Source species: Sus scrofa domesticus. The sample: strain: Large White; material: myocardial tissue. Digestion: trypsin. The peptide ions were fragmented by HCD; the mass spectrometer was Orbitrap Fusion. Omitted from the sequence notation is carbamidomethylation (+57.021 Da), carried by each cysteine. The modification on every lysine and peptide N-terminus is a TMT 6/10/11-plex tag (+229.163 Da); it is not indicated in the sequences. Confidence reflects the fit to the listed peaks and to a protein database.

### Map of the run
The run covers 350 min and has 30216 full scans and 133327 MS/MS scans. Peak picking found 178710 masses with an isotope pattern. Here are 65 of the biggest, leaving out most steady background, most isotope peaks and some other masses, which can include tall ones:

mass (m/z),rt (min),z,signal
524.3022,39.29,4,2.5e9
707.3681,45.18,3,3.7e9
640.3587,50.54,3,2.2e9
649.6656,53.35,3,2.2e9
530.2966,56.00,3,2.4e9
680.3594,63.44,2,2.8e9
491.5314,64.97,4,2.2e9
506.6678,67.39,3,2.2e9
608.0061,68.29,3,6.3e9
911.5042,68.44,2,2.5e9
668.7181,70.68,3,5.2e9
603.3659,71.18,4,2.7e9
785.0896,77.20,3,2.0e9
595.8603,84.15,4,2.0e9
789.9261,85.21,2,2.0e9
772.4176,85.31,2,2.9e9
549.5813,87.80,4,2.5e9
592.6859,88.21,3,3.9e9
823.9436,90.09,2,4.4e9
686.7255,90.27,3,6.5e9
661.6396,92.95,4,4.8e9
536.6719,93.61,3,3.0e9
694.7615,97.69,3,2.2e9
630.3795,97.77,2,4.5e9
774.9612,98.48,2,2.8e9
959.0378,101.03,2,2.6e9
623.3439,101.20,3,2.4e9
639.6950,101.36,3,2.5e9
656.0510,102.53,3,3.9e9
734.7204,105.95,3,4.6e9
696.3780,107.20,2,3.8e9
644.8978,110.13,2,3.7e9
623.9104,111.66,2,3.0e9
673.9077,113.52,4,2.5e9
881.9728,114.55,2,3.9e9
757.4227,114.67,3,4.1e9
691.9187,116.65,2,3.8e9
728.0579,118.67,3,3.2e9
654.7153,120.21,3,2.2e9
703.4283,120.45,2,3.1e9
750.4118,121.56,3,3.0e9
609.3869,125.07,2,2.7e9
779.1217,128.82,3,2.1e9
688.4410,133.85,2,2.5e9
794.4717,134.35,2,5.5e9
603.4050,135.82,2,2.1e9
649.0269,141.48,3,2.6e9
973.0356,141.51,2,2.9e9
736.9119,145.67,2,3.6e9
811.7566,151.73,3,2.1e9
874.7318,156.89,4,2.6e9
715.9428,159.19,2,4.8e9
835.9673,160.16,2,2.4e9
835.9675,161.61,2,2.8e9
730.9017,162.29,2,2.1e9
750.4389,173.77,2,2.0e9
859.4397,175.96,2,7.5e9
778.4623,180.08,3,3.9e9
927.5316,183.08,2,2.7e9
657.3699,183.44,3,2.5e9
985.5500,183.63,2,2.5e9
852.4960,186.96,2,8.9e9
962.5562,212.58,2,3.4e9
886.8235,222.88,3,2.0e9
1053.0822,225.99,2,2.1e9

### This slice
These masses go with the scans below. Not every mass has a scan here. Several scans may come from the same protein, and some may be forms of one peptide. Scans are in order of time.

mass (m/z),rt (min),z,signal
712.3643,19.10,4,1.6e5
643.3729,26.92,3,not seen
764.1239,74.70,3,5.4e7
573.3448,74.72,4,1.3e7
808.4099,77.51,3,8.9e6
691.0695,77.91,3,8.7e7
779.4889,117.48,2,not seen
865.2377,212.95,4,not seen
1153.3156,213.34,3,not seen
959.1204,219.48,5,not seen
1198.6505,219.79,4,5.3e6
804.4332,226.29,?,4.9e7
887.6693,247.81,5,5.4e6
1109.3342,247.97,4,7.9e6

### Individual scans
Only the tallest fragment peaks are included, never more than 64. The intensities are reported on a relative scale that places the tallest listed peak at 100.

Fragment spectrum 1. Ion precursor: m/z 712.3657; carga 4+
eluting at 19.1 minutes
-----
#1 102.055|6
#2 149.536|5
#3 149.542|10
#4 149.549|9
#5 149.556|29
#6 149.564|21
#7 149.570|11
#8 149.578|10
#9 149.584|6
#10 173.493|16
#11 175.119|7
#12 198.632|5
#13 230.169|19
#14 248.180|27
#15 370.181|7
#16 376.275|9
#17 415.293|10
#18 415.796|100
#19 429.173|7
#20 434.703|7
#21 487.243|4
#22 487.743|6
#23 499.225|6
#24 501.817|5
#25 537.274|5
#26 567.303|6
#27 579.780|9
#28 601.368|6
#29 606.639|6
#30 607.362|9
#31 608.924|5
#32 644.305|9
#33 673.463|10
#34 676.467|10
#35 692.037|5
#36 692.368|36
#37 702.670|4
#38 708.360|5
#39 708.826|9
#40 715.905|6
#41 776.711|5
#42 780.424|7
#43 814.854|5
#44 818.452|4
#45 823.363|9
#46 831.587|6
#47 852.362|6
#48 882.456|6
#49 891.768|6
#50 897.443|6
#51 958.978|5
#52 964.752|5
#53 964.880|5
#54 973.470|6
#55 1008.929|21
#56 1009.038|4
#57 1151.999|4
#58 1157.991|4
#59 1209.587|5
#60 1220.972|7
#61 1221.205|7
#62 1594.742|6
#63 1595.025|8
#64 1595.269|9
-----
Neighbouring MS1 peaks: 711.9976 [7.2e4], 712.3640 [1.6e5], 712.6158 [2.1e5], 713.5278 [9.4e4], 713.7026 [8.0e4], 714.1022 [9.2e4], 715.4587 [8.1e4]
What each peak is:
376.275 → y1 +K
415.796 → y3 2+ +PK
501.817 → y5 2+ +GD
601.368 → y8 2+ +GAA
715.905 → y11 2+ +GGD
780.424 → y12 2+ +E
973.470 → b6
487.243 → b6 2+
579.780 → b8 2+ +QG
644.305 → b9 2+ +E
708.826 → b10 2+ +E
823.363 → b13 2+ +GGD
1008.929 → b18 2+
814.854 → b13-NH3 2+
102.055 → imm. E
230.169 → cleaved tag
First choice: AREEEEQGEEGGDGAAGDPKK
Confidence: strong

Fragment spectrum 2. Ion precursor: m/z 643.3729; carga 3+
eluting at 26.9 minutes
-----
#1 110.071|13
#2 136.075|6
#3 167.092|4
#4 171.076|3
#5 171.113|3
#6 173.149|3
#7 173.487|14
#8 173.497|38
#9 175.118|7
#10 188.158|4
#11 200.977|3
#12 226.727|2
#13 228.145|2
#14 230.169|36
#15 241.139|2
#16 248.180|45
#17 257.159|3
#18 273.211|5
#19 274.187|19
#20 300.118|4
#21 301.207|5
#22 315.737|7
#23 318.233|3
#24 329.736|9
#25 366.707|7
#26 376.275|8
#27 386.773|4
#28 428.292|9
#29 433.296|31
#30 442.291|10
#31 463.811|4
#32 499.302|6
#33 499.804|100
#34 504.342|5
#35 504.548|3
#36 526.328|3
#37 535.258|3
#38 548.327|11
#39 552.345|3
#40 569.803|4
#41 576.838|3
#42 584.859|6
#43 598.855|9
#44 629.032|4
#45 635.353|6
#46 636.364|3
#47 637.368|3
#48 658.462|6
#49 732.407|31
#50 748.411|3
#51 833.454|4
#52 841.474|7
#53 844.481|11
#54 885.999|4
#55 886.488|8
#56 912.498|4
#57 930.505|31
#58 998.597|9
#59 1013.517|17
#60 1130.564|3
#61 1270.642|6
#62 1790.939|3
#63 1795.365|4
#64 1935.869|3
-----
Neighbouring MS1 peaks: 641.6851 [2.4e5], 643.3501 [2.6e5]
What each peak is:
376.275 → y1 +K
433.296 → y2 +G
548.327 → y3 +D
635.353 → y4 +S
732.407 → y5 +P
366.707 → y5 2+
833.454 → y6 +T
930.505 → y7 +P
1270.642 → y10 +PQD
301.207 → b1 +A
658.462 → b2 +K
329.736 → b2 2+
442.291 → b4 2+ +PQ
998.597 → b5 +D
499.804 → b5 2+
598.855 → b7 2+ +PT
748.411 → b10 2+ +PSD
912.498 → y7-H2O
273.211 → a1
637.368 → precursor-H2O 3+
300.118 → internal-PSD
230.169 → cleaved tag
First choice: AKPQDPTPSDGK
Confidence: very strong

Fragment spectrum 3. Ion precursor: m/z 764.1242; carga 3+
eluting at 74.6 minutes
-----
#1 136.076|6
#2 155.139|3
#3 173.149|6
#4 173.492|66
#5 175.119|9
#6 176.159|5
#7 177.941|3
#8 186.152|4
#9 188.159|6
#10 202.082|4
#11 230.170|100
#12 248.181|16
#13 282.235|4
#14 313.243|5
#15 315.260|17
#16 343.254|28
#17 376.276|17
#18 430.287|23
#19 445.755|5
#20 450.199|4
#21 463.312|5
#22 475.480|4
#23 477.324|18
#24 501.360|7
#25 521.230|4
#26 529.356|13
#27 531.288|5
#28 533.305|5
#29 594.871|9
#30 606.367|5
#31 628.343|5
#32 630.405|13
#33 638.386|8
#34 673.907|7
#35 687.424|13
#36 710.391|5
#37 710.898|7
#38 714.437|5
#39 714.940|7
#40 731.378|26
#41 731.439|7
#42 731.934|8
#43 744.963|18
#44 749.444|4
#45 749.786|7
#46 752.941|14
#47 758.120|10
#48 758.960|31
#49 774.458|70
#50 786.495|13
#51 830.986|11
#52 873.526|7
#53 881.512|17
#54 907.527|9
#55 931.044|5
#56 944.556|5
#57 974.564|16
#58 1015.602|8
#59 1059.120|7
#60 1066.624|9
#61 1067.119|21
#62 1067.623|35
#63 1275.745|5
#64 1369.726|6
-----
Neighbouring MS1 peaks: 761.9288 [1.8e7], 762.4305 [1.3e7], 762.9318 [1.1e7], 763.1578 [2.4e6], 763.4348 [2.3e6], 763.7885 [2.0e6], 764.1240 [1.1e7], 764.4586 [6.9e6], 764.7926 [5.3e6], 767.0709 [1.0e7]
What each peak is:
376.276 → y1 +K
477.324 → y2 +T
606.367 → y3 +E
774.458 → y5 +PA
594.871 → y7 2+ +GK
638.386 → y8 2+ +S
673.907 → y9 2+ +A
752.941 → y11 2+ +SA
830.986 → y13 2+ +GV
881.512 → y14 2+ +T
931.044 → y15 2+ +V
974.564 → y16 2+ +S
343.254 → b1 +L
430.287 → b2 +S
529.356 → b3 +V
630.405 → b4 +T
687.424 → b5 +G
786.495 → b6 +V
873.526 → b7 +S
944.556 → b8 +A
1015.602 → b9 +A
758.960 → b12 2+ +SGK
907.527 → b15 2+ +PAE
315.260 → a1
501.360 → a3
758.120 → precursor-H2O 3+
230.170 → cleaved tag
First choice: LSVTGVSAASGKPAETK
Confidence: very strong

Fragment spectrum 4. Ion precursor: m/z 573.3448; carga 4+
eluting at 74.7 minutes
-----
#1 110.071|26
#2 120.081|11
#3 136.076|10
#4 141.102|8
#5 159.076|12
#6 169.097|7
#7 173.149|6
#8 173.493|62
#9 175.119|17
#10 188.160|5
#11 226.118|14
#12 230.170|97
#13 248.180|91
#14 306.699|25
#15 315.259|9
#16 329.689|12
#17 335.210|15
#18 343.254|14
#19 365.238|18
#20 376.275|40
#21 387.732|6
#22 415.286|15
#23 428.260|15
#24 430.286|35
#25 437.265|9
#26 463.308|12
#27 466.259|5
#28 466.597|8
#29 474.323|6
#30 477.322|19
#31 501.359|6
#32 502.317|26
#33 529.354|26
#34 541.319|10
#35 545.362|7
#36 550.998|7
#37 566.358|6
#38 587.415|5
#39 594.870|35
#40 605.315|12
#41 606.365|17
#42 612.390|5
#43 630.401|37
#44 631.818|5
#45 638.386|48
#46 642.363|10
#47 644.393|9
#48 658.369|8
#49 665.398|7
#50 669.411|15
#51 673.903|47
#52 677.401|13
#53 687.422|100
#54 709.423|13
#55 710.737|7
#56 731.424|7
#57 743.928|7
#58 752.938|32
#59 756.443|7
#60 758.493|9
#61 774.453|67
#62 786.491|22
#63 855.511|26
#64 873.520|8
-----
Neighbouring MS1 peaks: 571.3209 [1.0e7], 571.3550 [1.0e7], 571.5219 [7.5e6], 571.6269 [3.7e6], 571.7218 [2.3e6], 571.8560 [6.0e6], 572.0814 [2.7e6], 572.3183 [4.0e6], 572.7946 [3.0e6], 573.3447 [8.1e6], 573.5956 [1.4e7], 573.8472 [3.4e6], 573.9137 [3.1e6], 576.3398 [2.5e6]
The same neutral mass as scan 3, in a different charge state and at about the same time. Shared peaks include scan 3's y1, y2, y3, y5, y7 2+, y8 2+, y9 2+ and y11 2+.
What each peak is:
376.275 → y1 +K
477.322 → y2 +T
606.365 → y3 +E
677.401 → y4 +A
774.453 → y5 +P
387.732 → y5 2+
566.358 → y6 2+ +K
594.870 → y7 2+ +G
638.386 → y8 2+ +S
673.903 → y9 2+ +A
709.423 → y10 2+ +A
752.938 → y11 2+ +S
343.254 → b1 +L
430.286 → b2 +S
529.354 → b3 +V
630.401 → b4 +T
687.422 → b5 +G
786.491 → b6 +V
873.520 → b7 +S
756.443 → y5-H2O
743.928 → y11-H2O 2+
612.390 → b4-H2O
669.411 → b5-H2O
855.511 → b7-H2O
315.259 → a1
501.359 → a3
758.493 → a6
141.102 → internal-PA-CO
159.076 → internal-TG
169.097 → internal-PA
415.286 → internal-GK
502.317 → internal-SGK
230.170 → cleaved tag
First choice: LSVTGVSAASGKPAETK
Confidence: very strong

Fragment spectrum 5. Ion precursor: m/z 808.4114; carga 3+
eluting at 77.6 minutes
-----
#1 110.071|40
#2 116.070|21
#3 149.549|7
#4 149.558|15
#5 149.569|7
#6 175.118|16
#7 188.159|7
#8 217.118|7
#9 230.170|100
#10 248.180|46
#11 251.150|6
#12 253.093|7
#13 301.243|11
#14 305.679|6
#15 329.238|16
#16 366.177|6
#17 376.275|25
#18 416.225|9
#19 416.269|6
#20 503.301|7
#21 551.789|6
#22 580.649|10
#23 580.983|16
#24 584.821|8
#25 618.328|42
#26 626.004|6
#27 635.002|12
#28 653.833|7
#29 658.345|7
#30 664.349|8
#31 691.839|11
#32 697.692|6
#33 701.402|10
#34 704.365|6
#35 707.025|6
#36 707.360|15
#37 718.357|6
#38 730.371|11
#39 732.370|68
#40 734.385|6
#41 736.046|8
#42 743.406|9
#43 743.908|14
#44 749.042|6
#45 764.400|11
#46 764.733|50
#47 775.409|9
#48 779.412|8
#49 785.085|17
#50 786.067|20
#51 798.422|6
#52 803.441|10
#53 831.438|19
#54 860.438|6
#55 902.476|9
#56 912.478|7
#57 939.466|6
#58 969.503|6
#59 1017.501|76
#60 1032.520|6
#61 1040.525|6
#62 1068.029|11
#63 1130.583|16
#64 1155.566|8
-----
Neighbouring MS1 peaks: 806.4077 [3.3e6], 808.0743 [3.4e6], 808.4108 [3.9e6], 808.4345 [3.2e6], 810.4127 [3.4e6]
What each peak is:
116.070 → y1 +P
217.118 → y2 +T
1155.566 → y8
329.238 → b1 +V
416.269 → b2 +S
503.301 → b3 +S
618.328 → b4 +D
732.370 → b5 +N
831.438 → b6 +V
902.476 → b7 +A
1017.501 → b8 +D
1130.583 → b9 +L
691.839 → b11 2+ +HD
301.243 → a1
803.441 → a6
366.177 → internal-DLH
110.071 → imm. H
230.170 → cleaved tag
First choice: VSSDNVADLHDKYSESTP with an M+1 precursor
Confidence: very strong

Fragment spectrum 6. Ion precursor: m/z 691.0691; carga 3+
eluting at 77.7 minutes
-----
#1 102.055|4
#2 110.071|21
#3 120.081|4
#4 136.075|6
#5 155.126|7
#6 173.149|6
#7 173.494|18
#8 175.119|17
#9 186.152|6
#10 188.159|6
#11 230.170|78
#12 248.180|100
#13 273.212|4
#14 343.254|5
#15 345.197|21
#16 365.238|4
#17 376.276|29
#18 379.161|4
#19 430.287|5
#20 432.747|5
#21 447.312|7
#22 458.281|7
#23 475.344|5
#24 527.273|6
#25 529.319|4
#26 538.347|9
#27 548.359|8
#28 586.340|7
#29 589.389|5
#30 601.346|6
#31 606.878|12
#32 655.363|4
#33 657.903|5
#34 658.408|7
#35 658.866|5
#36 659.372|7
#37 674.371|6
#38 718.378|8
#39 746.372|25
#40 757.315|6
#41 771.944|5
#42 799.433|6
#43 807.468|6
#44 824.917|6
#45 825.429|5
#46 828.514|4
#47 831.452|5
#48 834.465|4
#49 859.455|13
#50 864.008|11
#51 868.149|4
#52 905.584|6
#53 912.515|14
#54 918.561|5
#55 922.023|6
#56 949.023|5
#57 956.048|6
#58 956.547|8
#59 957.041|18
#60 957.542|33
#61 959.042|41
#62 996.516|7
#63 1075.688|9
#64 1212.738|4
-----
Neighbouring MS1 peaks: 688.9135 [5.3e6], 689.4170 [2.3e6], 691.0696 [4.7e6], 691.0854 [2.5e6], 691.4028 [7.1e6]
What each peak is:
376.276 → y1 +K
475.344 → y2 +V
1075.688 → y5 +NKE
538.347 → y5 2+
1212.738 → y6 +H
606.878 → y6 2+
859.455 → b5
996.516 → b6 +H
102.055 → imm. E
110.071 → imm. H
230.170 → cleaved tag
First choice: CIVEQHNKEVK
Confidence: weak

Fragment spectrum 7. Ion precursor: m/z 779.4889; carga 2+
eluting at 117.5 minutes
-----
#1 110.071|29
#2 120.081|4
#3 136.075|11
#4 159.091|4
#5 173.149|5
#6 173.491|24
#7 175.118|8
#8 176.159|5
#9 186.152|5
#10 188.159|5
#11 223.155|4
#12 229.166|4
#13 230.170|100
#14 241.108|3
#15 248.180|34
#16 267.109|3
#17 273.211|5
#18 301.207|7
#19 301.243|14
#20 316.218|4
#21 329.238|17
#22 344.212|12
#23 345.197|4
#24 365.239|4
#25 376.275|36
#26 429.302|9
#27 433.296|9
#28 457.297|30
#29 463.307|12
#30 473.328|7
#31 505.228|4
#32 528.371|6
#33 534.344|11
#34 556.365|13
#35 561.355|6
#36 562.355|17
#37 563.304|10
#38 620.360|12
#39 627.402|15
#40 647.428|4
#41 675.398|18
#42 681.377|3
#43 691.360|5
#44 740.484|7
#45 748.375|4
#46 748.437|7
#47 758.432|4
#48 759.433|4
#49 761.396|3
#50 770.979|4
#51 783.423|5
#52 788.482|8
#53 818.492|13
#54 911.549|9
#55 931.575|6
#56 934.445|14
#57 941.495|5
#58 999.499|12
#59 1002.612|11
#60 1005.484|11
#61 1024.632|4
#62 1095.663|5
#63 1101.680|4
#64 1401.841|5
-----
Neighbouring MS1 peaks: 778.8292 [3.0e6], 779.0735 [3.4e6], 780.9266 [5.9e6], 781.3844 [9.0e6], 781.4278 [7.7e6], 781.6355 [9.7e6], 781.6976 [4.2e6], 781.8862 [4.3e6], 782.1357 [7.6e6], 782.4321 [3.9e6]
What each peak is:
376.275 → y1 +K
463.307 → y2 +S
534.344 → y3 +A
647.428 → y4 +I
818.492 → y6 +GN
931.575 → y7 +L
1002.612 → y8 +A
1101.680 → y9 +V
329.238 → b1 +V
457.297 → b2 +Q
556.365 → b3 +V
627.402 → b4 +A
740.484 → b5 +L
911.549 → b7 +GN
1024.632 → b8 +I
1095.663 → b9 +A
301.243 → a1
429.302 → a2
528.371 → a3
770.979 → precursor-NH3 2+
230.170 → cleaved tag
First choice: VQVALGNIASK
Confidence: very strong

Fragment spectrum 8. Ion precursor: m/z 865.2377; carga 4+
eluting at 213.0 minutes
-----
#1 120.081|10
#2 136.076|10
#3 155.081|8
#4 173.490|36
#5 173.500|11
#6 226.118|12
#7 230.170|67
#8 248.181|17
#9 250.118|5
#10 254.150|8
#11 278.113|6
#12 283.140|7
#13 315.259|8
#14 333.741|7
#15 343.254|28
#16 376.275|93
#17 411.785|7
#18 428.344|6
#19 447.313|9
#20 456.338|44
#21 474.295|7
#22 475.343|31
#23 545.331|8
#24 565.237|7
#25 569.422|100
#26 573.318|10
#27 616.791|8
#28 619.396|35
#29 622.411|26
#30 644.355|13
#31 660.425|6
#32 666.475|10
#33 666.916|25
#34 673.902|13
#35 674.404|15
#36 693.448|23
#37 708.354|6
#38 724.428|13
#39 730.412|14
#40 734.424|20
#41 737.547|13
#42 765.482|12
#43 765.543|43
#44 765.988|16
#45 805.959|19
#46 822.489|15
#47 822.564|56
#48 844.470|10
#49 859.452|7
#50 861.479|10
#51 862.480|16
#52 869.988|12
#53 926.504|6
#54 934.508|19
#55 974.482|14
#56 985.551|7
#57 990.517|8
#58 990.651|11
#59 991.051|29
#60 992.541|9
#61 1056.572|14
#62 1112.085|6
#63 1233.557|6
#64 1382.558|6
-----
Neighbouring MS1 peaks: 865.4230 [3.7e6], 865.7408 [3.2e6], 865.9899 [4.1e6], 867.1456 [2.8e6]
What each peak is:
376.275 → y1 +K
475.343 → y2 +V
619.396 → y4 +GS
734.424 → y5 +D
862.480 → y6 +Q
666.916 → y8 2+ +KL
724.428 → y9 2+ +D
805.959 → y10 2+ +Y
869.988 → y11 2+ +Q
934.508 → y12 2+ +E
991.051 → y13 2+ +L
1056.572 → y14 2+ +M
343.254 → b1 +L
456.338 → b2 +I
569.422 → b3 +L
666.475 → b4 +P
765.543 → b5 +V
822.564 → b6 +G
990.651 → b8 +PA
844.470 → y6-H2O
861.479 → y11-NH3 2+
1112.085 → y15-NH3 2+
315.259 → a1
428.344 → a2
737.547 → a5
155.081 → internal-GP
226.118 → internal-GPA
254.150 → internal-PVG
283.140 → internal-GPAG
136.076 → imm. Y
230.170 → cleaved tag
First choice: LILPVGPAGGNQMLEQYDKLQDGSVK
Confidence: very strong

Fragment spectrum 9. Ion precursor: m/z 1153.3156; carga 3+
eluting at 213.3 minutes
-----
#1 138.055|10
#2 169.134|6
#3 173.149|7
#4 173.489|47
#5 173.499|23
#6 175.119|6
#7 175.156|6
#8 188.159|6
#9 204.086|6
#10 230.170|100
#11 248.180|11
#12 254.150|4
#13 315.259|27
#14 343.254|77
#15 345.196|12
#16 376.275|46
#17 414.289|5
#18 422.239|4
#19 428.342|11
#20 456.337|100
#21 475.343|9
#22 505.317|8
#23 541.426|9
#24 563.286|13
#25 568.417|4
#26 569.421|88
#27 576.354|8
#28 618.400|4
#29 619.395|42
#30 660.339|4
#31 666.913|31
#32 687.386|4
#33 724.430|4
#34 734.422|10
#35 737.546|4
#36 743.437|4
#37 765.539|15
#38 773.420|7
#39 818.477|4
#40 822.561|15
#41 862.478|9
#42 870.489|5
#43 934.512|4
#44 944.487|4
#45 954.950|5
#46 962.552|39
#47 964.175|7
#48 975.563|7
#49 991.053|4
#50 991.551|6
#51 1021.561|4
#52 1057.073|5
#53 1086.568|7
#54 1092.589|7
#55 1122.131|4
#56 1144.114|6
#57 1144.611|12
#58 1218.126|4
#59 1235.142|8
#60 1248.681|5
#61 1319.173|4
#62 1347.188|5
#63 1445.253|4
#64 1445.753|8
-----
Same neutral mass as scan 8, at another charge and at about the same time. The peaks in common include scan 8's y2, y4, y5, y6, y8 2+, y9 2+, y12 2+ and y13 2+.
What each peak is:
376.275 → y1 +K
475.343 → y2 +V
619.395 → y4 +GS
734.422 → y5 +D
862.478 → y6 +Q
975.563 → y7 +L
666.913 → y8 2+ +K
724.430 → y9 2+ +D
934.512 → y12 2+ +EQY
991.053 → y13 2+ +L
1347.188 → y21 2+
1445.253 → y23 2+ +PV
343.254 → b1 +L
456.337 → b2 +I
569.421 → b3 +L
765.539 → b5 +PV
822.561 → b6 +G
315.259 → a1
428.342 → a2
541.426 → a3
737.546 → a5
254.150 → internal-PVG
422.239 → internal-PVGPA
230.170 → cleaved tag
991.551 → y13 2+ 13C
1445.753 → y23 2+ 13C
First choice: LILPVGPAGGNQMLEQYDKLQDGSVK
Confidence: very strong

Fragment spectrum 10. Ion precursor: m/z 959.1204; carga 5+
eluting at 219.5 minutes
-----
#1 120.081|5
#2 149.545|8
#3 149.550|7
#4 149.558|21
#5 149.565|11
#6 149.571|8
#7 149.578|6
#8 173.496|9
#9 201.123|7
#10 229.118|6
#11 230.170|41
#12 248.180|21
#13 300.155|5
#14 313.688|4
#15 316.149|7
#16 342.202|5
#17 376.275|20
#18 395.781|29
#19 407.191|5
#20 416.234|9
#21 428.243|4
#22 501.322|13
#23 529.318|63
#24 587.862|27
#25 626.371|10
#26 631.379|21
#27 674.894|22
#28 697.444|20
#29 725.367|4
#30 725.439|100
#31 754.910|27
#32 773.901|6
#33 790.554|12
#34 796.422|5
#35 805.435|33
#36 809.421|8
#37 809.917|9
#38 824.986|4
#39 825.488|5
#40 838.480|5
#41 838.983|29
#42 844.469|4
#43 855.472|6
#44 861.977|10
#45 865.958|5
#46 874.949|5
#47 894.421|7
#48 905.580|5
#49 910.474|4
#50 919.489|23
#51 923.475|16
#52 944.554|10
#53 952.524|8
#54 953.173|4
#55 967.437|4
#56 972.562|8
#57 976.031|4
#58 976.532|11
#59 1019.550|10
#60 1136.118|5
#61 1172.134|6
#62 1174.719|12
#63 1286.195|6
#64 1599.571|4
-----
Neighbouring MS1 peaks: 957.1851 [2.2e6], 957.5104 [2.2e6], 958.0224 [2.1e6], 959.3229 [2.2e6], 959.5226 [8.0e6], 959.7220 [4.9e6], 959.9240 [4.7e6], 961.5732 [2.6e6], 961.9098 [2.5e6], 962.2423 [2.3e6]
What each peak is:
376.275 → y1 +K
790.554 → y3 +GK
395.781 → y3 2+
905.580 → y4 +D
1174.719 → y7 +PTA
587.862 → y7 2+
631.379 → y8 2+ +S
674.894 → y9 2+ +S
754.910 → y10 2+ +C
805.435 → y11 2+ +T
861.977 → y12 2+ +L
919.489 → y13 2+ +D
976.031 → y14 2+ +L
1019.550 → y15 2+ +S
416.234 → b2 +EG
529.318 → b3 +I
626.371 → b4 +P
725.439 → b5 +V
838.983 → b12 2+
972.562 → b15 2+ +PLG
1136.118 → b18 2+ +PDD
796.422 → y11-H2O 2+
501.322 → a3
697.444 → a5
201.123 → internal-LS
229.118 → internal-ID
300.155 → internal-DAI
316.149 → internal-SLD
342.202 → internal-LDL
407.191 → internal-PPPD
855.472 → internal-PPDTSK
230.170 → cleaved tag
First choice: EGIPVPPPDTSKPLGPDDAIDALSLDLTCSSPTADGKK
Confidence: very strong

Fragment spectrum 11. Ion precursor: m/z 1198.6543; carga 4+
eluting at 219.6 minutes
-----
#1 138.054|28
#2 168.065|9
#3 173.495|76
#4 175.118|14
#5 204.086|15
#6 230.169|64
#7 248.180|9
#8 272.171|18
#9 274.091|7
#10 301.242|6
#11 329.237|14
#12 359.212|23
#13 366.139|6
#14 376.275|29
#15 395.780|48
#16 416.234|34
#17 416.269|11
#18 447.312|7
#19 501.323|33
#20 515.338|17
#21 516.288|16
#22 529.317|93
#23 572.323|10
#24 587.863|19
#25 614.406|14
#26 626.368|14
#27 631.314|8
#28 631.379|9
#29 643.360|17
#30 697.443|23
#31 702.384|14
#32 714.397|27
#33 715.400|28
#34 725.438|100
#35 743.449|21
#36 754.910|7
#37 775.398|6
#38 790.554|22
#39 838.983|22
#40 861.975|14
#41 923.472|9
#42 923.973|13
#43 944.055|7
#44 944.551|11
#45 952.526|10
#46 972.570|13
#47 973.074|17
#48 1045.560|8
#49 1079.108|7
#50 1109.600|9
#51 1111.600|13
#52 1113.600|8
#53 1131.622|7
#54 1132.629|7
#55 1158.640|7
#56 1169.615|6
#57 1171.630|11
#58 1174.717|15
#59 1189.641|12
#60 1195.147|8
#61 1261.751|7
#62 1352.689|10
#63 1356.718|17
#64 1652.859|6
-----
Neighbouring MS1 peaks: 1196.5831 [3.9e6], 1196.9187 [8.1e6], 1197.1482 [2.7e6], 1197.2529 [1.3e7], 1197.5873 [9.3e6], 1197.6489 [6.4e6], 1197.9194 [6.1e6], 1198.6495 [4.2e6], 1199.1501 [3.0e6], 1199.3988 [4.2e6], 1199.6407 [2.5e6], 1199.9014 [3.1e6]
The same neutral mass as scan 10, at another charge and at about the same time. The peaks in common include scan 10's y1, y3, y3 2+, y7, y7 2+, y8 2+, y10 2+ and y12 2+.
What each peak is:
376.275 → y1 +K
790.554 → y3 +GK
395.780 → y3 2+
1174.717 → y7
587.863 → y7 2+
1261.751 → y8 +S
631.379 → y8 2+
754.910 → y10 2+ +CS
861.975 → y12 2+ +LT
1111.600 → y17 2+
359.212 → b1 +E
416.234 → b2 +G
529.317 → b3 +I
626.368 → b4 +P
725.438 → b5 +V
1131.622 → b9
838.983 → b12 2+ +TSK
944.055 → b14 2+ +PL
972.570 → b15 2+ +G
1171.630 → b19 2+
501.323 → a3
697.443 → a5
230.169 → cleaved tag
944.551 → b14 2+ 13C
973.074 → b15 2+ 13C
1132.629 → b9 13C
First choice: EGIPVPPPDTSKPLGPDDAIDALSLDLTCSSPTADGKK
Confidence: strong
Probably co-isolated: VSVVEPGNFIVATSLYSPER [z=2] - y1 175.118, b2 416.269, b3 515.338, b4 614.406, b5 743.449, b9 1158.640

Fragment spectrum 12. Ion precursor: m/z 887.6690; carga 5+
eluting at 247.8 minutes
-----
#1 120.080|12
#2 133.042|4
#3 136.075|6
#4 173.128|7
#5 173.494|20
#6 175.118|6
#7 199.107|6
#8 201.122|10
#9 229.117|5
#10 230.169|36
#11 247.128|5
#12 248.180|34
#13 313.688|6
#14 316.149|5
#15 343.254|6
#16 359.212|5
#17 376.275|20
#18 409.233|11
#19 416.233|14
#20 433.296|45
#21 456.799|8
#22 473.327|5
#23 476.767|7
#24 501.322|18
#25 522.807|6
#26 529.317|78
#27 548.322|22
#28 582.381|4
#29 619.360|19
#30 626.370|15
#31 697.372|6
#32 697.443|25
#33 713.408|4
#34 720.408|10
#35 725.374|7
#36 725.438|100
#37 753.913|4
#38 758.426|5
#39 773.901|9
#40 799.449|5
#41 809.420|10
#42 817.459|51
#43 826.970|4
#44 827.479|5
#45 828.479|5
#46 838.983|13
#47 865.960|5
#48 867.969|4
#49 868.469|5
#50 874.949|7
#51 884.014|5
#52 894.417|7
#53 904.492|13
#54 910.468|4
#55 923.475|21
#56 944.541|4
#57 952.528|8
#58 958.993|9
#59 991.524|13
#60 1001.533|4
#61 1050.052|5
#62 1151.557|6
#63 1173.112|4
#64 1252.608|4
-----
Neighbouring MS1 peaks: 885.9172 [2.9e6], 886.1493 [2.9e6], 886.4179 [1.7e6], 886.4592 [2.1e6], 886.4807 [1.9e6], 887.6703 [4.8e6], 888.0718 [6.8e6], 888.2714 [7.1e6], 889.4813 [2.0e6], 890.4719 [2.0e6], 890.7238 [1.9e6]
Compared with scan 10, the neutral mass is about 357.26 Da lighter. Recurring here: scan 10's b2, b3, b4, b5, b12 2+ and y1. Moved by the same mass, divided by the ion's charge: that scan's y3 to 433.296 (y2 here), y4 to 548.322 (y3 here), y7 to 817.459 (y6 here), y7 2+ to 409.233 (y6 2+ here).
What each peak is:
376.275 → y1 +K
433.296 → y2 +G
548.322 → y3 +D
619.360 → y4 +A
720.408 → y5 +T
817.459 → y6 +P
409.233 → y6 2+
904.492 → y7 +S
991.524 → y8 +S
1151.557 → y9 +C
1252.608 → y10 +T
359.212 → b1 +E
416.233 → b2 +G
529.317 → b3 +I
626.370 → b4 +P
725.438 → b5 +V
838.983 → b12 2+
799.449 → y6-H2O
501.322 → a3
697.443 → a5
173.128 → internal-LS-CO
199.107 → internal-PT
201.122 → internal-LS
229.117 → internal-ID
316.149 → internal-SLD
758.426 → internal-PDTSK
133.042 → imm. C(cam)
230.169 → cleaved tag
First choice: EGIPVPPPDTSKPLGPDDAIDALSLDLTCSSPTADGK
Confidence: strong

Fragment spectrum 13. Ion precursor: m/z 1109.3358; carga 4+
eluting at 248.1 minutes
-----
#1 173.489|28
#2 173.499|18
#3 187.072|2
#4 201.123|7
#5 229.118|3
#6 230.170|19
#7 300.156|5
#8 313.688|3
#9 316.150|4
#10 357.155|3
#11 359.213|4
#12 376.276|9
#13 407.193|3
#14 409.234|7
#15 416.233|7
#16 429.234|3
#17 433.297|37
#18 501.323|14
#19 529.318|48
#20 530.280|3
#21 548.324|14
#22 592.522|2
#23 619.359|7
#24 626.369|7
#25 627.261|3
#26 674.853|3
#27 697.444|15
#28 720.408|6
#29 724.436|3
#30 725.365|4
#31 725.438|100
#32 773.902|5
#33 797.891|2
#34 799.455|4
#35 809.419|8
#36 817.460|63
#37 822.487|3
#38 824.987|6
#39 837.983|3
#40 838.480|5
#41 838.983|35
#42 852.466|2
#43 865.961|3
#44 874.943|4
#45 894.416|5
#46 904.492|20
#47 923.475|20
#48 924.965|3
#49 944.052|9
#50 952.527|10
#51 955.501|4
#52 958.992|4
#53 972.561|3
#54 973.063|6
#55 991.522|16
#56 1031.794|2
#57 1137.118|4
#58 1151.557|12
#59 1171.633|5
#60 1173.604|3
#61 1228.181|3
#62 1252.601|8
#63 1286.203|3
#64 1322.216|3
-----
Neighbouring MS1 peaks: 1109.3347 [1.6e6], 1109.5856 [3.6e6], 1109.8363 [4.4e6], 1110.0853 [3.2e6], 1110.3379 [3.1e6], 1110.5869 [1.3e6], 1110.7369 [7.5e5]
The same neutral mass as scan 12, in a different charge state and at about the same time. The peaks in common include that scan's y4, y5, y6, y6 2+, y7, y8, y9 and y10.
What each peak is:
376.276 → y1 +K
433.297 → y2 +G
548.324 → y3 +D
619.359 → y4 +A
720.408 → y5 +T
817.460 → y6 +P
409.234 → y6 2+
904.492 → y7 +S
991.522 → y8 +S
1151.557 → y9 +C
1252.601 → y10 +T
359.213 → b1 +E
416.233 → b2 +G
529.318 → b3 +I
626.369 → b4 +P
725.438 → b5 +V
822.487 → b6 +P
838.983 → b12 2+
944.052 → b14 2+ +PL
972.561 → b15 2+ +G
1171.633 → b19 2+
1228.181 → b20 2+ +I
799.455 → y6-H2O
501.323 → a3
697.444 → a5
187.072 → internal-DA
201.123 → internal-LS
229.118 → internal-ID
300.156 → internal-DAI
316.150 → internal-SLD
407.193 → internal-PPPD
429.234 → internal-LSLD
627.261 → internal-PDDAID
230.170 → cleaved tag
973.063 → b15 2+ 13C
First choice: EGIPVPPPDTSKPLGPDDAIDALSLDLTCSSPTADGK
Confidence: very strong

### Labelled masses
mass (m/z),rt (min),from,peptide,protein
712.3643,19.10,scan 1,AREEEEQGEEGGDGAAGDPKK,PDGFA associated protein 1 (A0A8D1F6M7)
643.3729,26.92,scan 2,AKPQDPTPSDGK,CAST
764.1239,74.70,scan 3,LSVTGVSAASGKPAETK,CAST
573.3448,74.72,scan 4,LSVTGVSAASGKPAETK,CAST
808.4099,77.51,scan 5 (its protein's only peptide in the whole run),VSSDNVADLHDKYSESTP with an M+1 precursor,PSMB5 (rests on one peptide)
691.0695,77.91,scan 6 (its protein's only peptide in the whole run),CIVEQHNKEVK (only a guess),"GCC2, if the peptide is right (rests on one peptide)"
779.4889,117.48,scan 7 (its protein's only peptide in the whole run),VQVALGNIASK,DCTN3 (rests on one peptide)
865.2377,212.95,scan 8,LILPVGPAGGNQMLEQYDKLQDGSVK,PCMT1
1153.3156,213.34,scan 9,LILPVGPAGGNQMLEQYDKLQDGSVK,PCMT1
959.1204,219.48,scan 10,EGIPVPPPDTSKPLGPDDAIDALSLDLTCSSPTADGKK,CAST
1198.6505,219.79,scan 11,EGIPVPPPDTSKPLGPDDAIDALSLDLTCSSPTADGKK,CAST
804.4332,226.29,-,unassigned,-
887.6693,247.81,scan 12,EGIPVPPPDTSKPLGPDDAIDALSLDLTCSSPTADGK,CAST
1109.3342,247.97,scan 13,EGIPVPPPDTSKPLGPDDAIDALSLDLTCSSPTADGK,CAST

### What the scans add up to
- Scans 2, 3, 4, 10, 11, 12 and 13: 4 peptides of Calpastatin (CAST, P12675). These scans cover residues 101-129 and 214-251 of its 713 residues.